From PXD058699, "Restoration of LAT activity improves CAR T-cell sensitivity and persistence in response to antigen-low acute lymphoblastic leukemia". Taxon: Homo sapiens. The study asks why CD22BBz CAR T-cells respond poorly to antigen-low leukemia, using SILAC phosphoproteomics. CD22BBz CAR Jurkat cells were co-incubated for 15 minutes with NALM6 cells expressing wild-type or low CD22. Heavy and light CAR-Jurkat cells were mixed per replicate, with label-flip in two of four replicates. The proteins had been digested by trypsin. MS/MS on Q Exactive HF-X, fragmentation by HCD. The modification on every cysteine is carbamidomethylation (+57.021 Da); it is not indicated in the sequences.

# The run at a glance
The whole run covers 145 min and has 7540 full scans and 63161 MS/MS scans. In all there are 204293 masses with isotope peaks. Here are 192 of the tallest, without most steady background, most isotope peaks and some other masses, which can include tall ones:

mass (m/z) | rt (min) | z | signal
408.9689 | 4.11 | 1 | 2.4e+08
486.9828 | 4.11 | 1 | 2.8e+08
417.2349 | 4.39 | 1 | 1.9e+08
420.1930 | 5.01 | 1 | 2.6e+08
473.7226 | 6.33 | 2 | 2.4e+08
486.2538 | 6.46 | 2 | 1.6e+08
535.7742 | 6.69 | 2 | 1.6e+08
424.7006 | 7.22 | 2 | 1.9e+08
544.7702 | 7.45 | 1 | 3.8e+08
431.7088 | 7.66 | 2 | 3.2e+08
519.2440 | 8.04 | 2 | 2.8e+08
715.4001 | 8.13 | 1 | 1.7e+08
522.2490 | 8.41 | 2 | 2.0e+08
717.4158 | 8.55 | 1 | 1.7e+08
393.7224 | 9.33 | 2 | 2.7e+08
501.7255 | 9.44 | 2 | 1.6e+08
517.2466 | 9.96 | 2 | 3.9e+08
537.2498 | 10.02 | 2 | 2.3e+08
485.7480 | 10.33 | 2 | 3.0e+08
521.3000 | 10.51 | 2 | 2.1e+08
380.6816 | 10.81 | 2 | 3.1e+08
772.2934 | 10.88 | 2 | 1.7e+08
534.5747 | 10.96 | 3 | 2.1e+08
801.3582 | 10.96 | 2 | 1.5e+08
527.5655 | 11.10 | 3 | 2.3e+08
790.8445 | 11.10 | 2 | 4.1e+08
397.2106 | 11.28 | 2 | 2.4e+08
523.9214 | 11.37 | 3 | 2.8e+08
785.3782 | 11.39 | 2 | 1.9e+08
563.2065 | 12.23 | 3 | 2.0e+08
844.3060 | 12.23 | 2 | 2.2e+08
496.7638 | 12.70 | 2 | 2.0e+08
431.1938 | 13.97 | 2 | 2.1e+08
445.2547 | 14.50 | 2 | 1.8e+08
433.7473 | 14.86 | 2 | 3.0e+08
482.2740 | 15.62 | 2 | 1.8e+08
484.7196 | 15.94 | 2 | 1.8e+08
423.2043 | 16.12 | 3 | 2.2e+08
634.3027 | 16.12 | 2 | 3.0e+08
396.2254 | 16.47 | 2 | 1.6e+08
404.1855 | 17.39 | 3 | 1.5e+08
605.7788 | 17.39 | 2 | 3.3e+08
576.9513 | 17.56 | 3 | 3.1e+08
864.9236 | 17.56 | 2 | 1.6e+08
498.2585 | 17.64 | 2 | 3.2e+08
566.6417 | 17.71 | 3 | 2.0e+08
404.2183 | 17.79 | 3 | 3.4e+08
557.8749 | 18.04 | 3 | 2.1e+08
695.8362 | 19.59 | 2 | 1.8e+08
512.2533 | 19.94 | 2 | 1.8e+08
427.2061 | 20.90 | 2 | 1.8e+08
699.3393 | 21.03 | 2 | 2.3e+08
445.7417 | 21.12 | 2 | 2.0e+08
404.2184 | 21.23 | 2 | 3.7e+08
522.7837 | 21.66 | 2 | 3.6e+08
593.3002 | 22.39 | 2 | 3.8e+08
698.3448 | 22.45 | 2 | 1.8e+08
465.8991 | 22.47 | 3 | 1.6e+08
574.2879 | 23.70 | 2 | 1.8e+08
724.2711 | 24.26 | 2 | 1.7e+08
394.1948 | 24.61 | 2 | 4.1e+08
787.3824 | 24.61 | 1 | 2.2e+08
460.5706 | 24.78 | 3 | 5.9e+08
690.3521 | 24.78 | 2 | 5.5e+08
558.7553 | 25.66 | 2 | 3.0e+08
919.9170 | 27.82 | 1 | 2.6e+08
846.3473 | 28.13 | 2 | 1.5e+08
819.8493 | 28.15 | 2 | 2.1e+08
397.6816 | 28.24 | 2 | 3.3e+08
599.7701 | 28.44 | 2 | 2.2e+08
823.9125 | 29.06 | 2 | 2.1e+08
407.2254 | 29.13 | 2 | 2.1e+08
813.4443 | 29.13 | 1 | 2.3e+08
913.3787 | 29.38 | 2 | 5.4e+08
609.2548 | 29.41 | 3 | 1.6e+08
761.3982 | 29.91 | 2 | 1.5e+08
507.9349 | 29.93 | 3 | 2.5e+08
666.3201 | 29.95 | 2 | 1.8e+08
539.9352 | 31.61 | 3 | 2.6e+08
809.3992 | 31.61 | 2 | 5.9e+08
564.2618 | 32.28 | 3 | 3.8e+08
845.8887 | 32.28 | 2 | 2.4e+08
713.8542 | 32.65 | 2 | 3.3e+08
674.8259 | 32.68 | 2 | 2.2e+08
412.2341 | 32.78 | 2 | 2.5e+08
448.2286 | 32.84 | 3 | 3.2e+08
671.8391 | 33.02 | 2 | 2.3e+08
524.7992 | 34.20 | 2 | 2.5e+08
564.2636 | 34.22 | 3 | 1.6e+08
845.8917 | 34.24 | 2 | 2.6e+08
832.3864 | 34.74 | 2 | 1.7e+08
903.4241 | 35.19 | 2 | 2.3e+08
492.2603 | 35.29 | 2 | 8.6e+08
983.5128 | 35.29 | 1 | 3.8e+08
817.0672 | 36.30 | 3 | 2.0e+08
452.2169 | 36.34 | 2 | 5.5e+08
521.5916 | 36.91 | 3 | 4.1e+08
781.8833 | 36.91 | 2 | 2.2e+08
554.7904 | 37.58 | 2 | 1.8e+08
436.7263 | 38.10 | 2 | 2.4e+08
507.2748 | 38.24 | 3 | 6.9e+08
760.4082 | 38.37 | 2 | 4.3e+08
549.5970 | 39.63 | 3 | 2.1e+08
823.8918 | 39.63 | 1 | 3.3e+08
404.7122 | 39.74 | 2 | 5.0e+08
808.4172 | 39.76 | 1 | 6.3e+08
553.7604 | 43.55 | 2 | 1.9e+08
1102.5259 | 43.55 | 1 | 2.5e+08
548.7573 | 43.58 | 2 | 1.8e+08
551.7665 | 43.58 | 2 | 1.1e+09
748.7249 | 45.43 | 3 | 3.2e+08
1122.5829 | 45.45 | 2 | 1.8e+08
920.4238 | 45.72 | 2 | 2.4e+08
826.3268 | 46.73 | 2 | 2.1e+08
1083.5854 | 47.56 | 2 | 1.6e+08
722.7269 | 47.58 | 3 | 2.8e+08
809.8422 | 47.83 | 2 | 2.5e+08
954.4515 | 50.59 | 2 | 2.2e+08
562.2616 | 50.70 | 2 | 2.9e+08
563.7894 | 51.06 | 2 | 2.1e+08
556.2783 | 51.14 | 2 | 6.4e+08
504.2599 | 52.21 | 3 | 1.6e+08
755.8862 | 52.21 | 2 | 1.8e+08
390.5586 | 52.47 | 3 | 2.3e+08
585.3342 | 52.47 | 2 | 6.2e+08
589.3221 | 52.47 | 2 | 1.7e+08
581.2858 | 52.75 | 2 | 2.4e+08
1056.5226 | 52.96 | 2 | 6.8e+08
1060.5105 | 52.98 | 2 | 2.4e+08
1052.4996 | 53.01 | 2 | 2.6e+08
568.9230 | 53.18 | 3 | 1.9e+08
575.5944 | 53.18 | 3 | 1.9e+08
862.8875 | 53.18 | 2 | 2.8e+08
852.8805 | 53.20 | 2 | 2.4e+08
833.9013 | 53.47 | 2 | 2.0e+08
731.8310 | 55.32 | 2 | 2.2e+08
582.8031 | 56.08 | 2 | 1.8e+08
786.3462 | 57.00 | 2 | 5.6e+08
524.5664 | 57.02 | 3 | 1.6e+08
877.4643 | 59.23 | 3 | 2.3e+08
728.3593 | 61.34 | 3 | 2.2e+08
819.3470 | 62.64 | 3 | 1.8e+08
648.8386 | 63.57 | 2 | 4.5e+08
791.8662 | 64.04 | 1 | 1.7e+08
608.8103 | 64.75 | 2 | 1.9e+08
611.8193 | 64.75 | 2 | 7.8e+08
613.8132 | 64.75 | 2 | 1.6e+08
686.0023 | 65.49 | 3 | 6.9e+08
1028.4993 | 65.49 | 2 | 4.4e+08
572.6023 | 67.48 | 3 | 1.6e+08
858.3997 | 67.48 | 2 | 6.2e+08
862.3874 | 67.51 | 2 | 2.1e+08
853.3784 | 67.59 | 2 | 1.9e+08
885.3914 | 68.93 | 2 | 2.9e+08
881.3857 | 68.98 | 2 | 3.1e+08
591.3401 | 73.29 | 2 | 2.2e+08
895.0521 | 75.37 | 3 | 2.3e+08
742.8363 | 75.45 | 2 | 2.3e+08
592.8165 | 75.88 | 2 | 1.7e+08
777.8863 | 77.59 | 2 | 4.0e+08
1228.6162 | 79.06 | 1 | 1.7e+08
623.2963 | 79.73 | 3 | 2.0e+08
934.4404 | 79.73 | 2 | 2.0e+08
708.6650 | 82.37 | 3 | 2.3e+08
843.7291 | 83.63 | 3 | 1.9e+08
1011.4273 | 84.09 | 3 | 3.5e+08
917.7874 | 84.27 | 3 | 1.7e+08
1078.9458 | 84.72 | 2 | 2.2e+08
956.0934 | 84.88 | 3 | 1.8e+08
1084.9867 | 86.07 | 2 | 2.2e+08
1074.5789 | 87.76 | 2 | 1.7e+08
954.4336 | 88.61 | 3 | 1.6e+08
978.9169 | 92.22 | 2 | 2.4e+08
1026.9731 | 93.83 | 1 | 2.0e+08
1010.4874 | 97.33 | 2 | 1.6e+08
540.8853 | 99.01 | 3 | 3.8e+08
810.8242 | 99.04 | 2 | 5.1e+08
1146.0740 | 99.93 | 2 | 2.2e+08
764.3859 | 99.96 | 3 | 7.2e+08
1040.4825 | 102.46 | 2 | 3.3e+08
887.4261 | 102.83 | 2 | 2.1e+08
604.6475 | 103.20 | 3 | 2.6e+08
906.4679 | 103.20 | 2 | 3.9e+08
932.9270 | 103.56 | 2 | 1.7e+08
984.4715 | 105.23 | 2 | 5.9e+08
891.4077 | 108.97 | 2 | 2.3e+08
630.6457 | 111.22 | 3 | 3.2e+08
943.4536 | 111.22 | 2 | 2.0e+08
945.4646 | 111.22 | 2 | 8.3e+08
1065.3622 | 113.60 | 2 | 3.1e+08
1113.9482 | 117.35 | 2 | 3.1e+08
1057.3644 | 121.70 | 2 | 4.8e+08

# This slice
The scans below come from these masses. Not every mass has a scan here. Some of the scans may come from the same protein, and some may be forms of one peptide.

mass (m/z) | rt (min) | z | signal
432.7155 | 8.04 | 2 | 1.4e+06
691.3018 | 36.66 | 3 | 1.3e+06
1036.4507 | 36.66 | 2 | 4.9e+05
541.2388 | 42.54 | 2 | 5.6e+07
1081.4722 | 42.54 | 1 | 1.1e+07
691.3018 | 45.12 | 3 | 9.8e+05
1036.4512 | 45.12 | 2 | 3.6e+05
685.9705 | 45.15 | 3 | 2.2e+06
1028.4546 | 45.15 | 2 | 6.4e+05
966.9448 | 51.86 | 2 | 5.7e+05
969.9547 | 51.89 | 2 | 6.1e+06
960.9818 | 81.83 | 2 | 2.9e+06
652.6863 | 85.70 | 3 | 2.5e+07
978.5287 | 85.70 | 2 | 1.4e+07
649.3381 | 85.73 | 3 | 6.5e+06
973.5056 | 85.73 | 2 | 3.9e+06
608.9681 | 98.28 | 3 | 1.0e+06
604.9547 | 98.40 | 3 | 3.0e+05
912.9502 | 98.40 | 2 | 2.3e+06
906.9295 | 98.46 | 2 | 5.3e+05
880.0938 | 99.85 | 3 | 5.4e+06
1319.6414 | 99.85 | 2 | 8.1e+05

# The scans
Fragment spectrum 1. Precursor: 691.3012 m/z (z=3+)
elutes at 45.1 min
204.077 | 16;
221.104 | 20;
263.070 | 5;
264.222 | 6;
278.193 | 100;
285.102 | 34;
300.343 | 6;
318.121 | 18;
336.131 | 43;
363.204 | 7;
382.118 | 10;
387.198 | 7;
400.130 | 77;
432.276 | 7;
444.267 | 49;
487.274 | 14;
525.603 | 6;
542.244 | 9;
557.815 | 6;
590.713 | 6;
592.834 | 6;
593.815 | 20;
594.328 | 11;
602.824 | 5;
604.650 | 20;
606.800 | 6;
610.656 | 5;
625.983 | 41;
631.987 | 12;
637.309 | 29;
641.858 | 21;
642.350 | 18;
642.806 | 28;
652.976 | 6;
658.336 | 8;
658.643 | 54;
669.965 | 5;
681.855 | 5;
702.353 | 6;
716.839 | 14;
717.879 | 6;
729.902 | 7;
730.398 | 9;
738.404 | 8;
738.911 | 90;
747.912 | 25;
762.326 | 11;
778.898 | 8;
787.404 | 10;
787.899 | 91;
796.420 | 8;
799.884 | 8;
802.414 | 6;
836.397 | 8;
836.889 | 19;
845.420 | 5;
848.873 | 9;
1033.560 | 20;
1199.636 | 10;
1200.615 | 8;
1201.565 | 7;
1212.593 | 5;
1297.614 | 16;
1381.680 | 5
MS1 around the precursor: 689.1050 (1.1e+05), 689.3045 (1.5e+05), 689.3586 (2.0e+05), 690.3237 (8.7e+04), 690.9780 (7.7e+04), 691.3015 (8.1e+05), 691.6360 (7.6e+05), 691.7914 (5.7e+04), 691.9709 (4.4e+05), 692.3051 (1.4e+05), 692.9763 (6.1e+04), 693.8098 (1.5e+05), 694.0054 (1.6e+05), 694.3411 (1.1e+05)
Interpretation: HM(+15.99)DPPPAPVQDR(+6.02)S(+79.97)PS(+79.97)PR(+6.02) 0.90
Protein: Microtubule-associated protein 1B (MAP1B, P46821)
Explained peaks: 221.10 -> b2-CH4SO; 263.07 -> int M(+15.99)D; 278.19 -> y2; 285.10 -> b2; 336.13 -> b3-CH4SO; 363.20 -> int PPPA; 382.12 -> b3-H2O; 387.20 -> y6-H3PO4 2+; 400.13 -> b3; 444.27 -> y4-H3PO4; 542.24 -> y4; 606.80 -> y10-H3PO4 2+; 658.64 -> precursor-H3PO4 3+; 669.97 -> precursor-CH4SO 3+; 716.84 -> b13-H3PO4 2+; 762.33 -> b7; 787.90 -> y14-H3PO4 2+; 836.89 -> y14 2+; 845.42 -> y15-H3PO4 2+; 848.87 -> b15-H3PO4 2+; 1212.59 -> y10-H3PO4

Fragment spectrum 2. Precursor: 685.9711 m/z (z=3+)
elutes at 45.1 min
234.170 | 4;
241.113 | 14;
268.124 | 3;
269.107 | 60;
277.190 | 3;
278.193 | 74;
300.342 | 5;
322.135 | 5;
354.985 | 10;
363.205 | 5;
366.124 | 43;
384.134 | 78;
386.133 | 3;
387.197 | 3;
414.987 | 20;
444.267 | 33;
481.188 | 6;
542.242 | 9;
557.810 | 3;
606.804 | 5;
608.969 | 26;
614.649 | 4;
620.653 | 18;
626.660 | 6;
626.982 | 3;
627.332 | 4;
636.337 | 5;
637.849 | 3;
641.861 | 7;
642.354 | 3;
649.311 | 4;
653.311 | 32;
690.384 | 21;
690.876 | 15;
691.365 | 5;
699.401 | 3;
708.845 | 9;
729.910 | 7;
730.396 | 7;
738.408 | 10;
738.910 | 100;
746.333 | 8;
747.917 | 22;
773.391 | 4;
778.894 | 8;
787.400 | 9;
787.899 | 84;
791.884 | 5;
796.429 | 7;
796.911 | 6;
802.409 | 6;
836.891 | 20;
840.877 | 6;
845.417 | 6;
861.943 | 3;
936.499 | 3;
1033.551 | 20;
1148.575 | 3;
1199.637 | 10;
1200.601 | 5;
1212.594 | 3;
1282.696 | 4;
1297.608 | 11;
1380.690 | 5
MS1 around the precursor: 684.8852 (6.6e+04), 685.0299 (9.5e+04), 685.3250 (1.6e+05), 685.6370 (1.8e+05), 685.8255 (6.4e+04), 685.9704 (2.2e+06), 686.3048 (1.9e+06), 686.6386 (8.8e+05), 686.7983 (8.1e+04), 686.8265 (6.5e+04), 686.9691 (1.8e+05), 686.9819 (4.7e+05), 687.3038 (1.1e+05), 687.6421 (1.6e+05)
Relative to scan 1, the neutral mass is about 15.99 Da lighter. Recurring here: scan 1's y2, y4 and y14 2+. Shifted by that mass: that scan's b2 to 269.11, b3 to 384.13, b7 to 746.33.
Interpretation: HMDPPPAPVQDR(+6.02)S(+79.97)PS(+79.97)PR(+6.02) 0.99
Protein: Microtubule-associated protein 1B (MAP1B, P46821)
Explained peaks: 241.11 -> a2; 269.11 -> b2; 278.19 -> y2; 363.21 -> int PPPA; 366.12 -> b3-H2O; 384.13 -> b3; 387.20 -> y6-H3PO4 2+; 444.27 -> y4-H3PO4; 481.19 -> b4; 542.24 -> y4; 606.80 -> y10-H3PO4 2+; 653.31 -> precursor-H3PO4 3+; 708.85 -> b13-H3PO4 2+; 746.33 -> b7; 773.39 -> y6-H3PO4; 787.90 -> y14-H3PO4 2+; 836.89 -> y14 2+; 840.88 -> b15-H3PO4 2+; 845.42 -> y15-H3PO4 2+; 1212.59 -> y10-H3PO4; 1380.69 -> y12-H3PO4

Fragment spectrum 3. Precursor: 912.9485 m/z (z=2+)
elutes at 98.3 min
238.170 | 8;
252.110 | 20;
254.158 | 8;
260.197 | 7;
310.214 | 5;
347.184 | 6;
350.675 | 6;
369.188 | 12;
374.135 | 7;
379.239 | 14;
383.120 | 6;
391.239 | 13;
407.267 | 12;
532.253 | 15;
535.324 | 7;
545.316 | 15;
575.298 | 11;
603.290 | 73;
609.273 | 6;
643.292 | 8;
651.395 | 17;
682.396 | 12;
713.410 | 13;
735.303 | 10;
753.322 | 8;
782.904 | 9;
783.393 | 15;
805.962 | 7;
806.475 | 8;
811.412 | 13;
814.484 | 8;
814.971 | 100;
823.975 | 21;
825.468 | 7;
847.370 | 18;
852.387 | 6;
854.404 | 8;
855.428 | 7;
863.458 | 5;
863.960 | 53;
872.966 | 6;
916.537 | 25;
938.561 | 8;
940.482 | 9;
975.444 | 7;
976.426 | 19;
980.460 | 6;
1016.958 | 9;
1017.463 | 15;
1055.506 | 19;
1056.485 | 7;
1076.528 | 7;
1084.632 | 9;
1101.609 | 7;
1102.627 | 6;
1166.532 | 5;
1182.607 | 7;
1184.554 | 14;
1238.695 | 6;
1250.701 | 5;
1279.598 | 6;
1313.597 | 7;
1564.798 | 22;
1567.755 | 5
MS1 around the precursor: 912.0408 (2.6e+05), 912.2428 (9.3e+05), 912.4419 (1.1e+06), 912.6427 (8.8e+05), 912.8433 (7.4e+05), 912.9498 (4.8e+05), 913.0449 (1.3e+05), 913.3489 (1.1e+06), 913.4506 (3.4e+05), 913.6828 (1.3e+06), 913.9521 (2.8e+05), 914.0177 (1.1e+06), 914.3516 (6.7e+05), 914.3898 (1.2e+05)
Interpretation: R(+6.02)IDFIPVS(+79.97)PAPS(+79.97)PTR(+6.02) 0.90
Protein: PPP2R1A-PPP2R2A-interacting phosphatase regulator 1 (PABIR1, Q96E09)
Explained peaks: 310.21 -> int IPV; 379.24 -> y3; 391.24 -> b3; 545.32 -> y5-H3PO4; 643.29 -> y5; 651.40 -> b5; 713.41 -> y7-H3PO4; 782.90 -> y14-H3PO4 2+; 863.96 -> precursor-H3PO4 2+; 916.54 -> b8-H3PO4; 1076.53 -> y10-H3PO4; 1084.63 -> b10-H3PO4; 1182.61 -> b10; 1564.80 -> y14-H3PO4

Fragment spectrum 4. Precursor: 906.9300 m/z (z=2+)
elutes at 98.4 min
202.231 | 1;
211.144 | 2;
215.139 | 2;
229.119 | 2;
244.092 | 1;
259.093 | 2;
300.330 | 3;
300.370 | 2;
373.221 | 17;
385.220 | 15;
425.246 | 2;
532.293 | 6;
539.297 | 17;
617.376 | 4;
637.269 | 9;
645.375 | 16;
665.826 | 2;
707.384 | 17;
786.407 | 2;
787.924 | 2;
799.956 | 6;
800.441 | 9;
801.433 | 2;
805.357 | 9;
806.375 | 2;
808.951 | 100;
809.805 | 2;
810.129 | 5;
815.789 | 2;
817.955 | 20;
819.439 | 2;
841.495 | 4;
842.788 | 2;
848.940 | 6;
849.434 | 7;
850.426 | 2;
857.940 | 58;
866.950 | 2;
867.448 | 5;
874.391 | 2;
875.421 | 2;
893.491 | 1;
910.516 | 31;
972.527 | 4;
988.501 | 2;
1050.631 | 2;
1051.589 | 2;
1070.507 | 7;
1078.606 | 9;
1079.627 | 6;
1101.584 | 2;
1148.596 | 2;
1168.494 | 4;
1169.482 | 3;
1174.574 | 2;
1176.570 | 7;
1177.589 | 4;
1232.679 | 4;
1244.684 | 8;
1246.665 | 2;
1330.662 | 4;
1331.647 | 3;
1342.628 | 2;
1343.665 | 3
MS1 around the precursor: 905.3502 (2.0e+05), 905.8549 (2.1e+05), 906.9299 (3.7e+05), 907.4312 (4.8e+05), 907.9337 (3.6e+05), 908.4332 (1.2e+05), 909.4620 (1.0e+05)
Interpretation: RIDFIPVS(+79.97)PAPS(+79.97)PTR 0.98
Protein: PPP2R1A-PPP2R2A-interacting phosphatase regulator 1 (PABIR1, Q96E09)
Explained peaks: 211.14 -> int IP; 229.12 -> int ID; 373.22 -> y3; 385.22 -> b3; 532.29 -> b4; 539.30 -> y5-H3PO4; 617.38 -> a5; 637.27 -> y5; 645.38 -> b5; 665.83 -> y12-H3PO4 2+; 707.38 -> y7-H3PO4; 805.36 -> y7; 841.50 -> b7; 857.94 -> precursor-H3PO4 2+; 874.39 -> y8-H3PO4; 910.52 -> b8-H3PO4; 1070.51 -> y10-H3PO4; 1078.61 -> b10-H3PO4; 1148.60 -> a10; 1168.49 -> y10; 1176.57 -> b10; 1330.66 -> y12-H3PO4

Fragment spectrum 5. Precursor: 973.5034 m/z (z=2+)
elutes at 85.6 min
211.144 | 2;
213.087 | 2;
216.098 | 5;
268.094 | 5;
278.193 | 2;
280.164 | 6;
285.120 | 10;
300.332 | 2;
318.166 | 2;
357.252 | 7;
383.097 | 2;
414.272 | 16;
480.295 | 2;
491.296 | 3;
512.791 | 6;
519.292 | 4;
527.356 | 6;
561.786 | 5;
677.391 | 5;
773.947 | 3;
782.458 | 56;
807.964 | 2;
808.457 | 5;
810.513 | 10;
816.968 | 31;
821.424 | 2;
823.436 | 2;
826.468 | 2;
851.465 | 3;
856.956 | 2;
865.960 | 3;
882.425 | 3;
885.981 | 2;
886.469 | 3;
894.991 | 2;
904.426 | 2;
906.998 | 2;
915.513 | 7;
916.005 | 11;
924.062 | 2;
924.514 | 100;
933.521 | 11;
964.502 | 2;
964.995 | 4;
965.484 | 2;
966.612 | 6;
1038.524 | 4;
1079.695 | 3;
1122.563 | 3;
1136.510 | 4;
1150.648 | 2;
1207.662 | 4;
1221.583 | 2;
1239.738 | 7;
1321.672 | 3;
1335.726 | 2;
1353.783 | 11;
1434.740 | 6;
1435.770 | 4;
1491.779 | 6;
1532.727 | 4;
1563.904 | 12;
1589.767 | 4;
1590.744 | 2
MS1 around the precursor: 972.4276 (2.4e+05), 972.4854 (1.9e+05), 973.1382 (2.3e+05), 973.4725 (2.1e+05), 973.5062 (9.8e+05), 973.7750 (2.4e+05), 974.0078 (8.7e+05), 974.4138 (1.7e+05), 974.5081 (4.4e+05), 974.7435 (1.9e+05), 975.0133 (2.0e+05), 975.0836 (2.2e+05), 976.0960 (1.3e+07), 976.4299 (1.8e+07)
Interpretation: SQS(+79.97)PINCIRPSVLGPLK 0.99
Protein: PPP2R1A-PPP2R2A-interacting phosphatase regulator 1 (PABIR1, Q96E09)
Explained peaks: 211.14 -> int PI; 216.10 -> b2; 285.12 -> b3-H3PO4; 357.25 -> y3; 383.10 -> b3; 414.27 -> y4; 527.36 -> y5; 677.39 -> y12 2+; 773.95 -> y14-NH3 2+; 782.46 -> y14 2+; 810.51 -> y8; 816.97 -> y15-H3PO4 2+; 851.47 -> b16-H3PO4 2+; 856.96 -> y15-H2O 2+; 865.96 -> y15 2+; 882.43 -> b8-H3PO4; 924.51 -> precursor-H3PO4 2+; 964.50 -> precursor-H2O 2+; 965.00 -> precursor-NH3 2+; 966.61 -> y9; 1038.52 -> b9-H3PO4; 1079.70 -> y10; 1136.51 -> b9; 1239.74 -> y11; 1321.67 -> b12-H3PO4; 1353.78 -> y12; 1434.74 -> b13-H3PO4; 1491.78 -> b14-H3PO4; 1532.73 -> b13; 1563.90 -> y14; 1589.77 -> b14

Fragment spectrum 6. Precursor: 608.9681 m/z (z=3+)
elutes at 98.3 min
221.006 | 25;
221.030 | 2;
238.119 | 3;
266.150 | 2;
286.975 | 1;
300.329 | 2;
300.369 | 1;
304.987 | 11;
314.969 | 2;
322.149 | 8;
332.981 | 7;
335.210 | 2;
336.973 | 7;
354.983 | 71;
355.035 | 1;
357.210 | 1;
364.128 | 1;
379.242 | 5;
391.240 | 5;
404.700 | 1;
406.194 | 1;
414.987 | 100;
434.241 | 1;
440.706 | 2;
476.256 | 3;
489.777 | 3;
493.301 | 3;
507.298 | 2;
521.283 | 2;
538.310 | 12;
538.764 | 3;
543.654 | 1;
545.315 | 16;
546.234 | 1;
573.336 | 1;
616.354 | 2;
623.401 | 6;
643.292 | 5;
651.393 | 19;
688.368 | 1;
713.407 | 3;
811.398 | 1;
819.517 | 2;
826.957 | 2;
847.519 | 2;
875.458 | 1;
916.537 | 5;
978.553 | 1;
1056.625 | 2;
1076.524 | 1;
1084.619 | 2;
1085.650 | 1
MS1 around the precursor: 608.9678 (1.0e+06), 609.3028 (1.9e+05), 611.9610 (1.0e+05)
The same neutral mass as scan 3, at another charge and at about the same time. Recurring here: scan 3's b3, b5, y3 and y5.
Interpretation: R(+6.02)IDFIPVS(+79.97)PAPS(+79.97)PTR(+6.02) 0.98
Protein: PPP2R1A-PPP2R2A-interacting phosphatase regulator 1 (PABIR1, Q96E09)
Explained peaks: 266.15 -> int PAP; 322.15 -> y5 2+; 357.21 -> y7-H3PO4 2+; 364.13 -> int PVS(+79.97); 379.24 -> y3; 391.24 -> b3; 406.19 -> y7 2+; 440.71 -> y8-H3PO4 2+; 507.30 -> b9-H3PO4 2+; 521.28 -> b4-NH3; 538.31 -> b4; 538.76 -> y10-H3PO4 2+; 545.32 -> y5-H3PO4; 546.23 -> y4; 616.35 -> y6-H3PO4; 623.40 -> a5; 643.29 -> y5; 651.39 -> b5; 713.41 -> y7-H3PO4; 819.52 -> a7; 847.52 -> b7; 916.54 -> b8-H3PO4; 1076.52 -> y10-H3PO4; 1084.62 -> b10-H3PO4

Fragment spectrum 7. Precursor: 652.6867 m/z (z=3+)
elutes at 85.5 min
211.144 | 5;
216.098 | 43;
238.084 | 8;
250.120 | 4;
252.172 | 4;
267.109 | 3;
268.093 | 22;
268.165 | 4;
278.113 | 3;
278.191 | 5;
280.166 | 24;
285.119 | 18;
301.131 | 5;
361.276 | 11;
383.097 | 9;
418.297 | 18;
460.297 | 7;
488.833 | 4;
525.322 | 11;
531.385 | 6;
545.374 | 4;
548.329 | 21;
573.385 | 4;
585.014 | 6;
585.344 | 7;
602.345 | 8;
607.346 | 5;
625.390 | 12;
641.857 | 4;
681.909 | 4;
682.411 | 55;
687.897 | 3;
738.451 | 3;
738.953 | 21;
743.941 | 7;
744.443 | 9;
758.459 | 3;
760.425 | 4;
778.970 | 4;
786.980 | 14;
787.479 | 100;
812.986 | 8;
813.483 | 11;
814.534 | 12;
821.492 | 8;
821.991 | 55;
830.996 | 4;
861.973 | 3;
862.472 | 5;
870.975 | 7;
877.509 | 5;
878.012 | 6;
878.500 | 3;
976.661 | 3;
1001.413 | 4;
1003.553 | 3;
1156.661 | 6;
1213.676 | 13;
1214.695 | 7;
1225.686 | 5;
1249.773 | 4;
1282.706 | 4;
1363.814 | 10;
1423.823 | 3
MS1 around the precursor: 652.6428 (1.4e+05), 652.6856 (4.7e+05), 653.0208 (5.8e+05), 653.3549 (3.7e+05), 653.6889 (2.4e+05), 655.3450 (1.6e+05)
Compared with scan 5, this peptide measures about 10.05 Da heavier. The peaks in common include scan 5's b2 and b3. Moved by the same mass, divided by the ion's charge: scan 5's y9 to 976.66, y11 to 1249.77, y12 to 1363.81, y12 2+ to 682.41, y14 2+ to 787.48.
Interpretation: SQS(+79.97)PINCIR(+6.02)PSVLGPLK(+4.03) 0.99
Protein: PPP2R1A-PPP2R2A-interacting phosphatase regulator 1 (PABIR1, Q96E09)
Explained peaks: 211.14 -> int PI; 216.10 -> b2; 268.17 -> int LGP; 285.12 -> b3-H3PO4; 361.28 -> y3; 383.10 -> b3; 418.30 -> y4; 460.30 -> int IR(+6.02)PS; 488.83 -> y9 2+; 525.32 -> y14 3+; 531.39 -> y5; 545.37 -> y10 2+; 625.39 -> y11 2+; 682.41 -> y12 2+; 738.95 -> y13 2+; 760.43 -> int PINCIR(+6.02); 778.97 -> y14-NH3 2+; 787.48 -> y14 2+; 814.53 -> y8; 821.99 -> y15-H3PO4 2+; 861.97 -> y15-H2O 2+; 862.47 -> y15-NH3 2+; 870.98 -> y15 2+; 976.66 -> y9; 1249.77 -> y11; 1363.81 -> y12

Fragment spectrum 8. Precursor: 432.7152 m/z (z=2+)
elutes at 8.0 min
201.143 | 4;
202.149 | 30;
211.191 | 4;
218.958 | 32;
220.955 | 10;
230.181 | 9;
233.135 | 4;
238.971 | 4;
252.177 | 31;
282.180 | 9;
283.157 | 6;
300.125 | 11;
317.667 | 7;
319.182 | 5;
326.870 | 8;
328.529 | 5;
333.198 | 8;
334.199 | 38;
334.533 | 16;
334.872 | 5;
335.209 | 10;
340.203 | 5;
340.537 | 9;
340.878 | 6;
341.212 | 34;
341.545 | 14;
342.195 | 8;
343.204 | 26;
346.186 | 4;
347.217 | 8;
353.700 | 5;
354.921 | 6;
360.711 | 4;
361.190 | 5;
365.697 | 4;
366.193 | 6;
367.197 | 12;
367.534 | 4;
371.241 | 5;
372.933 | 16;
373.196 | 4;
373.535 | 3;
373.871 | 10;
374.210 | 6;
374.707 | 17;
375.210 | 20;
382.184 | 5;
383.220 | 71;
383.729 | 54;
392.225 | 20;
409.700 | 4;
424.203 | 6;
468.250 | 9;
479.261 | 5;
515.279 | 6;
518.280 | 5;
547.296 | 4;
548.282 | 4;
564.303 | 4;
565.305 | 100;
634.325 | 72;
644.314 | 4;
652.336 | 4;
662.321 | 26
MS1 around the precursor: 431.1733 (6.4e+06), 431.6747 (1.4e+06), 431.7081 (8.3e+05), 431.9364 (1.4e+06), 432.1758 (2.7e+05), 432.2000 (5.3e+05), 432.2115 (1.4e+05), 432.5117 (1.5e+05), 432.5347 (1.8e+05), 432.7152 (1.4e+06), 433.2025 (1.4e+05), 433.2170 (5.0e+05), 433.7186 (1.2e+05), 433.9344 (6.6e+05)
Interpretation: K(+4.03)S(+79.97)PSEAR(+6.02) 0.98
Protein: Microtubule-associated protein 1B (MAP1B, P46821)
Explained peaks: 202.15 -> b2-H3PO4; 252.18 -> y2; 283.16 -> y5 2+; 300.13 -> b2; 317.67 -> y6-H3PO4 2+; 383.73 -> precursor-H3PO4 2+; 424.20 -> precursor-NH3 2+; 468.25 -> y4; 515.28 -> b5-H3PO4; 547.30 -> y5-H2O; 548.28 -> y5-NH3; 565.31 -> y5; 634.33 -> y6-H3PO4

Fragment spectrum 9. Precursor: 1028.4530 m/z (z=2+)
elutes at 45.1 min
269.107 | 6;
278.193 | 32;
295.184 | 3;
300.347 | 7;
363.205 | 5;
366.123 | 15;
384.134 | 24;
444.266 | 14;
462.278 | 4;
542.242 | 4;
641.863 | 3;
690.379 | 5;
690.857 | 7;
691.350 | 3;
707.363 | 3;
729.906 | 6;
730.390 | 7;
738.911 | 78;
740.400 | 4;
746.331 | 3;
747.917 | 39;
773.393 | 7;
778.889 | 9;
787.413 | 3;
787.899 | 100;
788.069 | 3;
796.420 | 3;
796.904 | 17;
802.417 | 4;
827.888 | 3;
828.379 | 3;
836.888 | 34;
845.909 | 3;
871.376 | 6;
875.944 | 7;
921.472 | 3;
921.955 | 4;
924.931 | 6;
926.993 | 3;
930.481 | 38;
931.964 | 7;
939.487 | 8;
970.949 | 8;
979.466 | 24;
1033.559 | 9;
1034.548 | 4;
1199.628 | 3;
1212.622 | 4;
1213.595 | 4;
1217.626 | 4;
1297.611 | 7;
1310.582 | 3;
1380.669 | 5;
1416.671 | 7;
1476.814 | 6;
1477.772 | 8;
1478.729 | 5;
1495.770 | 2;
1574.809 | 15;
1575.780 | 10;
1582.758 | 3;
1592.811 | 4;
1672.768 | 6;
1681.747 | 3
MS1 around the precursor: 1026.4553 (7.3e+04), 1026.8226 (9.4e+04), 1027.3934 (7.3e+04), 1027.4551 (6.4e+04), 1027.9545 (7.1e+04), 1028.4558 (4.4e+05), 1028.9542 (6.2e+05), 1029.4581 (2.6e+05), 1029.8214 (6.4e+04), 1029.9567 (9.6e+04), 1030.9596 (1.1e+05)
Same neutral mass as scan 2, at another charge and at about the same time. Recurring here: that scan's b2, b3, b7, y2, y4 and y14 2+.
Interpretation: HMDPPPAPVQDR(+6.02)S(+79.97)PS(+79.97)PR(+6.02) 0.90
Protein: Microtubule-associated protein 1B (MAP1B, P46821)
Explained peaks: 269.11 -> b2; 278.19 -> y2; 363.21 -> int PPPA; 366.12 -> b3-H2O; 384.13 -> b3; 444.27 -> y4-H3PO4; 542.24 -> y4; 746.33 -> b7; 773.39 -> y6-H3PO4; 787.90 -> y14-H3PO4 2+; 827.89 -> y14-H2O 2+; 828.38 -> y14-NH3 2+; 836.89 -> y14 2+; 979.47 -> precursor-H3PO4 2+; 1310.58 -> y10; 1416.67 -> b13-H3PO4; 1672.77 -> y14

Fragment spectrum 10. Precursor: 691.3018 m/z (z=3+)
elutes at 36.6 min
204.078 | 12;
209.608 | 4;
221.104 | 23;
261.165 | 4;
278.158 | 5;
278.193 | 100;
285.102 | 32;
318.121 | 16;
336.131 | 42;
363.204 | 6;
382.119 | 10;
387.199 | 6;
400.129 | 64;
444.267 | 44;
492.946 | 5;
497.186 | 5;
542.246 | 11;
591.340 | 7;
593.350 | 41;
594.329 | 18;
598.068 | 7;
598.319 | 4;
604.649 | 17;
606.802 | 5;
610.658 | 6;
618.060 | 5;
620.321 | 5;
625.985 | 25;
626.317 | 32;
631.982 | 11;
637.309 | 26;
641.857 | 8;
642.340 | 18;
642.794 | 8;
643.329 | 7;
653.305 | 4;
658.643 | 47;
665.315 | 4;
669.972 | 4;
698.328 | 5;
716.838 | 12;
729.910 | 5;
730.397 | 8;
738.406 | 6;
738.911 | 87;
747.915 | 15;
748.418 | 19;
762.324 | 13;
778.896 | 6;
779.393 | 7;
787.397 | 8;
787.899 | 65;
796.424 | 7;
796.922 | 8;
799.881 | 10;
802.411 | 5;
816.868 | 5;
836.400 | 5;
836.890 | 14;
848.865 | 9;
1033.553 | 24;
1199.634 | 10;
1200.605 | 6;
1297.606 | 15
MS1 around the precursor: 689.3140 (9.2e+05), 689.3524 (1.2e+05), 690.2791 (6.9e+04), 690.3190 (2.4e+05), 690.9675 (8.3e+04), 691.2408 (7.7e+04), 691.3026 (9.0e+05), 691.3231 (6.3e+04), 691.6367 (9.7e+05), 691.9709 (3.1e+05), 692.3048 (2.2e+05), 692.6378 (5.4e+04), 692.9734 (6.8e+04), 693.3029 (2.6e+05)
The same precursor as scan 1, but 9 min earlier. Recurring here: scan 1's b2, b3, b7, y2, y4 and y14 2+.
Interpretation: HM(+15.99)DPPPAPVQDR(+6.02)S(+79.97)PS(+79.97)PR(+6.02) 0.90
Protein: Microtubule-associated protein 1B (MAP1B, P46821)
Explained peaks: 221.10 -> b2-CH4SO; 261.17 -> y2-NH3; 278.16 -> int DR(+6.02); 278.19 -> y2; 285.10 -> b2; 336.13 -> b3-CH4SO; 363.20 -> int PPPA; 382.12 -> b3-H2O; 387.20 -> y6-H3PO4 2+; 400.13 -> b3; 444.27 -> y4-H3PO4; 497.19 -> b4; 542.25 -> y4; 606.80 -> y10-H3PO4 2+; 658.64 -> precursor-H3PO4 3+; 669.97 -> precursor-CH4SO 3+; 698.33 -> b7-CH4SO; 716.84 -> b13-H3PO4 2+; 762.32 -> b7; 787.90 -> y14-H3PO4 2+; 836.89 -> y14 2+; 848.87 -> b15-H3PO4 2+

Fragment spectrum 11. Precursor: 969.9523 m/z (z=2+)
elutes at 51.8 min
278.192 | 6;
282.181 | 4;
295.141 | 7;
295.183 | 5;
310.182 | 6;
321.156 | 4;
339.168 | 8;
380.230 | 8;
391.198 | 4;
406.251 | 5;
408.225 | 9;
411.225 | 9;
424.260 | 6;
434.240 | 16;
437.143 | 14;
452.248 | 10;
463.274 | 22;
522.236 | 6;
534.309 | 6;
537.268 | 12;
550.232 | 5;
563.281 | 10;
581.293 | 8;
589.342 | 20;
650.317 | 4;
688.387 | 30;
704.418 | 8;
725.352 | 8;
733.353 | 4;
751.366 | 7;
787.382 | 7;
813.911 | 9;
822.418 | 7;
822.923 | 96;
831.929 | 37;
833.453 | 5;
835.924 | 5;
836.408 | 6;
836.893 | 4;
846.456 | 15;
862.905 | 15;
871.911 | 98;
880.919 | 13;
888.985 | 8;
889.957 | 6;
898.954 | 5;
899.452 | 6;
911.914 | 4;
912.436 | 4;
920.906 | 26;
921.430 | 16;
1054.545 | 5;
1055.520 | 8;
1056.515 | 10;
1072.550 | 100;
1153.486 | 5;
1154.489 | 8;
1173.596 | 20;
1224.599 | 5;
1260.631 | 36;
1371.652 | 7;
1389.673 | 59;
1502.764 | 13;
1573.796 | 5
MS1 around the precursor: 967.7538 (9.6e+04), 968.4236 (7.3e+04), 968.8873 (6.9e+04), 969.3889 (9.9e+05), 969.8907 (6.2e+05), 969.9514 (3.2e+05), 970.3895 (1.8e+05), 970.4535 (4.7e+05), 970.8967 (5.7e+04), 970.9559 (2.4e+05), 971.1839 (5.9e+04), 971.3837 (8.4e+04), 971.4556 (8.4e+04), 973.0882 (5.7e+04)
Interpretation: TS(+79.97)PAIESTPEGTPQPAGGR(+6.02) 0.95
Protein: Inositol polyphosphate multikinase (IPMK, Q8NFU5)
Explained peaks: 282.18 -> int PAI; 295.18 -> y3; 339.17 -> b4-H3PO4; 411.23 -> int PAIE; 437.14 -> b4; 452.25 -> b5-H3PO4; 463.27 -> y5; 522.24 -> a5; 550.23 -> b5; 581.29 -> b6-H3PO4; 688.39 -> y7; 835.92 -> y17 2+; 846.46 -> y9; 1054.55 -> y11-H2O; 1055.52 -> y11-NH3; 1072.55 -> y11; 1173.60 -> y12; 1260.63 -> y13; 1371.65 -> y14-H2O; 1389.67 -> y14; 1502.76 -> y15; 1573.80 -> y16

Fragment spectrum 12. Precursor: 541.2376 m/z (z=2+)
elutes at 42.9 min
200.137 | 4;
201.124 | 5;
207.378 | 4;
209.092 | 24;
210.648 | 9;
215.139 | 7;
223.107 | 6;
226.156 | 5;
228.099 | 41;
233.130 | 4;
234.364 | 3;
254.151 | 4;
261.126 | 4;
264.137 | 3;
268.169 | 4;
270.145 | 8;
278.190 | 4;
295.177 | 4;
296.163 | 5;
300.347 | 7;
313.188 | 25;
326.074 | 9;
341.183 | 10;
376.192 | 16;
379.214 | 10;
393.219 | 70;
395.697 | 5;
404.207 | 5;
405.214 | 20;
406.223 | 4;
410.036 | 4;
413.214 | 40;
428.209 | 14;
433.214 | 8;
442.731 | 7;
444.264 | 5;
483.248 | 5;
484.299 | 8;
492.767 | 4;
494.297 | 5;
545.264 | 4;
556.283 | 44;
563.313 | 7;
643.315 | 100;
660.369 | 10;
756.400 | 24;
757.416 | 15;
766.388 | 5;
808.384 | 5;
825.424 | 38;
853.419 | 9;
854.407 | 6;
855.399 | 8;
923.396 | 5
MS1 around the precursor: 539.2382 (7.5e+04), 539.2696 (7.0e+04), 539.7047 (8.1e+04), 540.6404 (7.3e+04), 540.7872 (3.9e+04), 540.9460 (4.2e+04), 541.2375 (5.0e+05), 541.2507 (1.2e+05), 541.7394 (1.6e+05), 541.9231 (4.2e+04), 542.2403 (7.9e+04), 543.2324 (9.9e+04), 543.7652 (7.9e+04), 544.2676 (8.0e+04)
Interpretation: SAS(+79.97)LSYPDR(+6.02) 0.99
Protein: Metal transporter CNNM4 (CNNM4, Q6P4Q7)
Explained peaks: 201.12 -> int LS; 228.10 -> b3-H3PO4; 233.13 -> int YP-CO; 261.13 -> int YP; 296.16 -> y2; 326.07 -> b3; 341.18 -> b4-H3PO4; 376.19 -> y3-NH3; 393.22 -> y3; 413.21 -> y7-H3PO4 2+; 556.28 -> y4; 643.32 -> y5; 756.40 -> y6; 825.42 -> y7-H3PO4; 923.40 -> y7

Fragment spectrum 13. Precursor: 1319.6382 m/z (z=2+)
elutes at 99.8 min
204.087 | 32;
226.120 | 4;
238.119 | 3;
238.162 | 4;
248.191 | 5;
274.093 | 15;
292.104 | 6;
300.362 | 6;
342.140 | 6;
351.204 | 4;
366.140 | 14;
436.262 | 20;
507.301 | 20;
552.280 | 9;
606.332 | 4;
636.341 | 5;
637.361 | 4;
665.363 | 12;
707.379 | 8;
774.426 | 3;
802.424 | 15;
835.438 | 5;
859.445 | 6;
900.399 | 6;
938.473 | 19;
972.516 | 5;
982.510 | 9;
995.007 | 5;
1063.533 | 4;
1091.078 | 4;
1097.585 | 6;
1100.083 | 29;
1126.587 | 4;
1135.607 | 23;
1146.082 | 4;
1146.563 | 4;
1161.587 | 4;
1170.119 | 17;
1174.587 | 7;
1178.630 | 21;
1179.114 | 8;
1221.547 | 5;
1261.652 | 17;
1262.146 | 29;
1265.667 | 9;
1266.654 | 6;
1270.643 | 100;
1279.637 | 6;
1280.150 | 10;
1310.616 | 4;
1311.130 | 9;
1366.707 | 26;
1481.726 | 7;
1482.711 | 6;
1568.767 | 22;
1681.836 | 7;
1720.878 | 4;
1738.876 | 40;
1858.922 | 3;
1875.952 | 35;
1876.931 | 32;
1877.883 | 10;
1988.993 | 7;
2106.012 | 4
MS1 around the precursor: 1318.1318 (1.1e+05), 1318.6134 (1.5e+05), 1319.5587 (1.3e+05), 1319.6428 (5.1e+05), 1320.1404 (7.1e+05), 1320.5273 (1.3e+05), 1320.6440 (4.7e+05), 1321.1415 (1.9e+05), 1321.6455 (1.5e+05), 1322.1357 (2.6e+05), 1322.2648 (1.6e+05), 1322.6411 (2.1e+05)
Interpretation: S(+79.97)NSAPLIHGLSDTSPVFQAEAPSAR(+6.02) 0.85 / SNS(+79.97)APLIHGLSDTSPVFQAEAPSAR(+6.02) 0.15
Protein: PPP2R1A-PPP2R2A-interacting phosphatase regulator 1 (PABIR1, Q96E09)
Explained peaks under the best match: 342.14 -> b4-H3PO4; 436.26 -> y4; 507.30 -> y5; 552.28 -> b6-H3PO4; 636.34 -> y6; 665.36 -> b7-H3PO4; 707.38 -> y7; 802.42 -> b8-H3PO4; 835.44 -> y8; 859.45 -> b9-H3PO4; 900.40 -> b8; 938.47 -> y18 2+; 972.52 -> b10-H3PO4; 982.51 -> y9; 995.01 -> y19 2+; 1091.08 -> y21-H2O 2+; 1100.08 -> y21 2+; 1126.59 -> y22-H2O 2+; 1135.61 -> y22 2+; 1161.59 -> y11-NH3; 1170.12 -> y23-H2O 2+; 1174.59 -> b12-H3PO4; 1178.63 -> y11; 1179.11 -> y23 2+; 1265.67 -> y12; 1270.64 -> precursor-H3PO4 2+; 1310.62 -> precursor-H2O 2+; 1311.13 -> precursor-NH3 2+; 1366.71 -> y13; 1481.73 -> y14; 1568.77 -> y15; 1681.84 -> y16; 1720.88 -> y17-H2O; 1738.88 -> y17; 1858.92 -> y18-NH3; 1875.95 -> y18; 1988.99 -> y19

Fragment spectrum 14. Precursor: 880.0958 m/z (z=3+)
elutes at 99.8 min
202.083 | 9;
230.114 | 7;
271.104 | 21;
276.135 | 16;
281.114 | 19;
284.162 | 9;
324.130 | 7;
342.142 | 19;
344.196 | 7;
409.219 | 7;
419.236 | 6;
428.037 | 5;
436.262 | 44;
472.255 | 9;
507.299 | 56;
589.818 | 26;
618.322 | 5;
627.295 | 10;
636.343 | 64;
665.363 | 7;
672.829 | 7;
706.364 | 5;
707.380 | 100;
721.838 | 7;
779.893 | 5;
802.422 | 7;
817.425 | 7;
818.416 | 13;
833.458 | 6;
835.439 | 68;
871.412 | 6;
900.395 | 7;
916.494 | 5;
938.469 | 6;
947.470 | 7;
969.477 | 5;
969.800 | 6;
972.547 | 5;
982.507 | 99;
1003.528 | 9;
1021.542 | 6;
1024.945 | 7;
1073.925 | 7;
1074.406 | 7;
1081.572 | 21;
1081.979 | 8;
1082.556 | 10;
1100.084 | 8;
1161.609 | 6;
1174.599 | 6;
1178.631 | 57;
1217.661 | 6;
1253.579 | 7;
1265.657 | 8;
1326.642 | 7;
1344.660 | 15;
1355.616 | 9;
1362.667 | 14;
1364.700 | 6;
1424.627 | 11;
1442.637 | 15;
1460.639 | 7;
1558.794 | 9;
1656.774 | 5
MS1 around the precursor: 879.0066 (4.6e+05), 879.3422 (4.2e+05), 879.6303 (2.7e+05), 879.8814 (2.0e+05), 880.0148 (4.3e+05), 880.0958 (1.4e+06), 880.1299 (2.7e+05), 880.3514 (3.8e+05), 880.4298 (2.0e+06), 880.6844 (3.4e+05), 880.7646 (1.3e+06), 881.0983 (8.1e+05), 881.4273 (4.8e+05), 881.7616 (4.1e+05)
Same neutral mass as scan 13, in a different charge state and at about the same time. A modification may sit on another residue here, which would move the fragments between the two sites. Shared peaks include that scan's y6, y7, y8, y9, y11, y12, y18 2+ and y21 2+.
Interpretation: SNS(+79.97)APLIHGLSDTSPVFQAEAPSAR(+6.02) 0.90 / S(+79.97)NSAPLIHGLSDTSPVFQAEAPSAR(+6.02) 0.10
Protein: PPP2R1A-PPP2R2A-interacting phosphatase regulator 1 (PABIR1, Q96E09)
Explained peaks under the best match: 202.08 -> b2; 271.10 -> b3-H3PO4; 276.14 -> int FQ; 284.16 -> int SPV; 342.14 -> b4-H3PO4; 344.20 -> int PVF; 409.22 -> y8-H2O 2+; 419.24 -> y4-NH3; 436.26 -> y4; 472.26 -> int PVFQ; 507.30 -> y5; 589.82 -> y11 2+; 636.34 -> y6; 665.36 -> b7-H3PO4; 707.38 -> y7; 779.89 -> b16-H3PO4 2+; 802.42 -> b8-H3PO4; 817.43 -> y8-H2O; 818.42 -> y8-NH3; 835.44 -> y8; 900.40 -> b8; 938.47 -> y18 2+; 982.51 -> y9; 1081.57 -> y10; 1100.08 -> y21 2+; 1161.61 -> y11-NH3; 1178.63 -> y11; 1265.66 -> y12; 1362.67 -> b14-H3PO4; 1442.64 -> b14-H2O; 1460.64 -> b14; 1558.79 -> b16-H3PO4; 1656.77 -> b16

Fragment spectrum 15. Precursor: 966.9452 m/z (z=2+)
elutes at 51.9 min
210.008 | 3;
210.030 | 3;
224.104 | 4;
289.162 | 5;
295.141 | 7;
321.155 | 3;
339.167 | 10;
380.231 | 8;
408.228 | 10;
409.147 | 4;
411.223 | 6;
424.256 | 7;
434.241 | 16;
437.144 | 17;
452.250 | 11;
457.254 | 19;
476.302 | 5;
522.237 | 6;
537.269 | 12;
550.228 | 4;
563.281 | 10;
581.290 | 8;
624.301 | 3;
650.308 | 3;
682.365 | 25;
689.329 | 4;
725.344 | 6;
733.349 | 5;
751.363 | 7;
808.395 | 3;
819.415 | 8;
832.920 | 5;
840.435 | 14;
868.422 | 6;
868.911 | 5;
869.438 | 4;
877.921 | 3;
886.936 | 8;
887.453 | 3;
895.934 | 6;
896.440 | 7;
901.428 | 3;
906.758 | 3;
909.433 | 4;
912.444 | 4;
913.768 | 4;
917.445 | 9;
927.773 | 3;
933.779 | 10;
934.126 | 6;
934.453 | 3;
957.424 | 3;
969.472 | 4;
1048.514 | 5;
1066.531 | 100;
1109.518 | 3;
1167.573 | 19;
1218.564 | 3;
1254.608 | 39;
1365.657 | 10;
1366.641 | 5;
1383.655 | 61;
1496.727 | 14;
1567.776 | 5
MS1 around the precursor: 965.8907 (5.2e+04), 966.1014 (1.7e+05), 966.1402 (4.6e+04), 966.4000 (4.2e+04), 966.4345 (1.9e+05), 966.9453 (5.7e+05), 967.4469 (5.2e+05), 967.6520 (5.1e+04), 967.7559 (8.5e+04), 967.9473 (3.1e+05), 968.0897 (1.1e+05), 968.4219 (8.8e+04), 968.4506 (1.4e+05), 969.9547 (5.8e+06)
Relative to scan 11, the neutral mass is about 6.01 Da lighter. Recurring here: scan 11's b4 and b5. Shifted by that mass: scan 11's y3 to 289.16, y5 to 457.25, y7 to 682.37, y9 to 840.44, y11 to 1066.53.
Interpretation: TS(+79.97)PAIESTPEGTPQPAGGR 0.85 / T(+79.97)SPAIESTPEGTPQPAGGR 0.10
Protein: Inositol polyphosphate multikinase (IPMK, Q8NFU5)
Explained peaks under the best match: 289.16 -> y3; 339.17 -> b4-H3PO4; 409.15 -> a4; 411.22 -> int PAIE; 437.14 -> b4; 452.25 -> b5-H3PO4; 457.25 -> y5; 522.24 -> a5; 550.23 -> b5; 581.29 -> b6-H3PO4; 682.37 -> y7; 832.92 -> y17 2+; 840.44 -> y9; 969.47 -> y10; 1048.51 -> y11-H2O; 1066.53 -> y11; 1167.57 -> y12; 1254.61 -> y13; 1383.66 -> y14; 1496.73 -> y15; 1567.78 -> y16

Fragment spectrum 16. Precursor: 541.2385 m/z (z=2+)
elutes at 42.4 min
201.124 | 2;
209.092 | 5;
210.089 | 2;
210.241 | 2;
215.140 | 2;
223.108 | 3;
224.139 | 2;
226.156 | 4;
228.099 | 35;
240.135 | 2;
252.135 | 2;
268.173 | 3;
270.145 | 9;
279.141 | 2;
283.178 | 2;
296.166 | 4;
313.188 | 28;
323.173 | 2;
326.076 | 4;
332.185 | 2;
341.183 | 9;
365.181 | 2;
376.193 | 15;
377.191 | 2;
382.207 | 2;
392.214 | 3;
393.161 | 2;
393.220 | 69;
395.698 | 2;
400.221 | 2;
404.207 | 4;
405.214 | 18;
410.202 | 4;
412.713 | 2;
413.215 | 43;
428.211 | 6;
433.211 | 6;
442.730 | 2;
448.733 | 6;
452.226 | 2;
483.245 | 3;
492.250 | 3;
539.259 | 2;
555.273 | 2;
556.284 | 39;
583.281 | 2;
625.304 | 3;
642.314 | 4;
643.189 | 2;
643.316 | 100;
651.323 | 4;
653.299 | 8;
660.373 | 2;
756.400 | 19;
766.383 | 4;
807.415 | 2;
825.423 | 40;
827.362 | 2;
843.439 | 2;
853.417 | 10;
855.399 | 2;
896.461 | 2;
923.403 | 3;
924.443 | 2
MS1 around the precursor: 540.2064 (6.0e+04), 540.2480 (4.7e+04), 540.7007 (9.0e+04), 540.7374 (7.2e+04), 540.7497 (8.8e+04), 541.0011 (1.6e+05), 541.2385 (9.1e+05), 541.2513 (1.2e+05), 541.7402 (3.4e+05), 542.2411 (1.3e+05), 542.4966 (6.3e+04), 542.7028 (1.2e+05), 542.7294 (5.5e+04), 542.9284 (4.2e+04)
The same precursor as scan 12 and at about the same time. The peaks in common include scan 12's b3, y2, y3, y4, y5, y6 and y7.
Interpretation: SAS(+79.97)LSYPDR(+6.02) 0.99
Protein: Metal transporter CNNM4 (CNNM4, Q6P4Q7)
Explained peaks: 201.12 -> int LS; 228.10 -> b3-H3PO4; 279.14 -> y2-NH3; 296.17 -> y2; 326.08 -> b3; 341.18 -> b4-H3PO4; 376.19 -> y3-NH3; 393.22 -> y3; 413.22 -> y7-H3PO4 2+; 428.21 -> b5-H3PO4; 448.73 -> y8-H3PO4 2+; 492.25 -> precursor-H3PO4 2+; 539.26 -> y4-NH3; 556.28 -> y4; 625.30 -> y5-H2O; 643.32 -> y5; 756.40 -> y6; 825.42 -> y7-H3PO4; 896.46 -> y8-H3PO4; 923.40 -> y7

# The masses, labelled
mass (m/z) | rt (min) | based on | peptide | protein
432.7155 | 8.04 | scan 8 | K(+4.03)S(+79.97)PSEAR(+6.02) | MAP1B
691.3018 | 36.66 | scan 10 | HM(+15.99)DPPPAPVQDR(+6.02)S(+79.97)PS(+79.97)PR(+6.02) | MAP1B
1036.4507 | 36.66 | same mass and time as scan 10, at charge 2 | HM(+15.99)DPPPAPVQDR(+6.02)S(+79.97)PS(+79.97)PR(+6.02) | MAP1B
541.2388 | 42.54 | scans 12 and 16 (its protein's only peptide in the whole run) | SAS(+79.97)LSYPDR(+6.02) | CNNM4 (rests on one peptide)
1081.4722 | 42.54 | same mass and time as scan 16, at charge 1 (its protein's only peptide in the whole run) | SAS(+79.97)LSYPDR(+6.02) | CNNM4 (rests on one peptide)
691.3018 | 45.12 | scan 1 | HM(+15.99)DPPPAPVQDR(+6.02)S(+79.97)PS(+79.97)PR(+6.02) | MAP1B
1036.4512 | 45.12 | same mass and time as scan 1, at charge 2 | HM(+15.99)DPPPAPVQDR(+6.02)S(+79.97)PS(+79.97)PR(+6.02) | MAP1B
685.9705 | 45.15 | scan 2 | HMDPPPAPVQDR(+6.02)S(+79.97)PS(+79.97)PR(+6.02) | MAP1B
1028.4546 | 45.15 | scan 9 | HMDPPPAPVQDR(+6.02)S(+79.97)PS(+79.97)PR(+6.02) | MAP1B
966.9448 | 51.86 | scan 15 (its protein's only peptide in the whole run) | TS(+79.97)PAIESTPEGTPQPAGGR (site uncertain) | IPMK (rests on one peptide)
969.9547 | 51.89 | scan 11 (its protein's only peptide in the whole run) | TS(+79.97)PAIESTPEGTPQPAGGR(+6.02) | IPMK (rests on one peptide)
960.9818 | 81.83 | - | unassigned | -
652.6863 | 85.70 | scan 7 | SQS(+79.97)PINCIR(+6.02)PSVLGPLK(+4.03) | PABIR1
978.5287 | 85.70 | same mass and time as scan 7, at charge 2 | SQS(+79.97)PINCIR(+6.02)PSVLGPLK(+4.03) | PABIR1
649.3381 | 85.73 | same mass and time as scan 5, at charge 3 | SQS(+79.97)PINCIRPSVLGPLK | PABIR1
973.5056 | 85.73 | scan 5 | SQS(+79.97)PINCIRPSVLGPLK | PABIR1
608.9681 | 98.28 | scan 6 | R(+6.02)IDFIPVS(+79.97)PAPS(+79.97)PTR(+6.02) | PABIR1
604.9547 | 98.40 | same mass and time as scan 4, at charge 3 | RIDFIPVS(+79.97)PAPS(+79.97)PTR | PABIR1
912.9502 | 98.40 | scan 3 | R(+6.02)IDFIPVS(+79.97)PAPS(+79.97)PTR(+6.02) | PABIR1
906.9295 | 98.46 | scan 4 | RIDFIPVS(+79.97)PAPS(+79.97)PTR | PABIR1
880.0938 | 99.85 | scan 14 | SNS(+79.97)APLIHGLSDTSPVFQAEAPSAR(+6.02) (site uncertain) | PABIR1
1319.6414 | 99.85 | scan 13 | S(+79.97)NSAPLIHGLSDTSPVFQAEAPSAR(+6.02) (site uncertain) | PABIR1

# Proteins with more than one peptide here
- Scans 1, 2, 8, 9 and 10: 2 peptides of Microtubule-associated protein 1B (MAP1B, P46821). These scans cover residues 2071-2077 and 2197-2213 of its 2468 residues.
- Scans 3, 4, 5, 6, 7, 13 and 14: 3 peptides of PPP2R1A-PPP2R2A-interacting phosphatase regulator 1 (PABIR1, Q96E09). These scans cover residues 35-59, 136-150 and 187-203 of its 287 residues.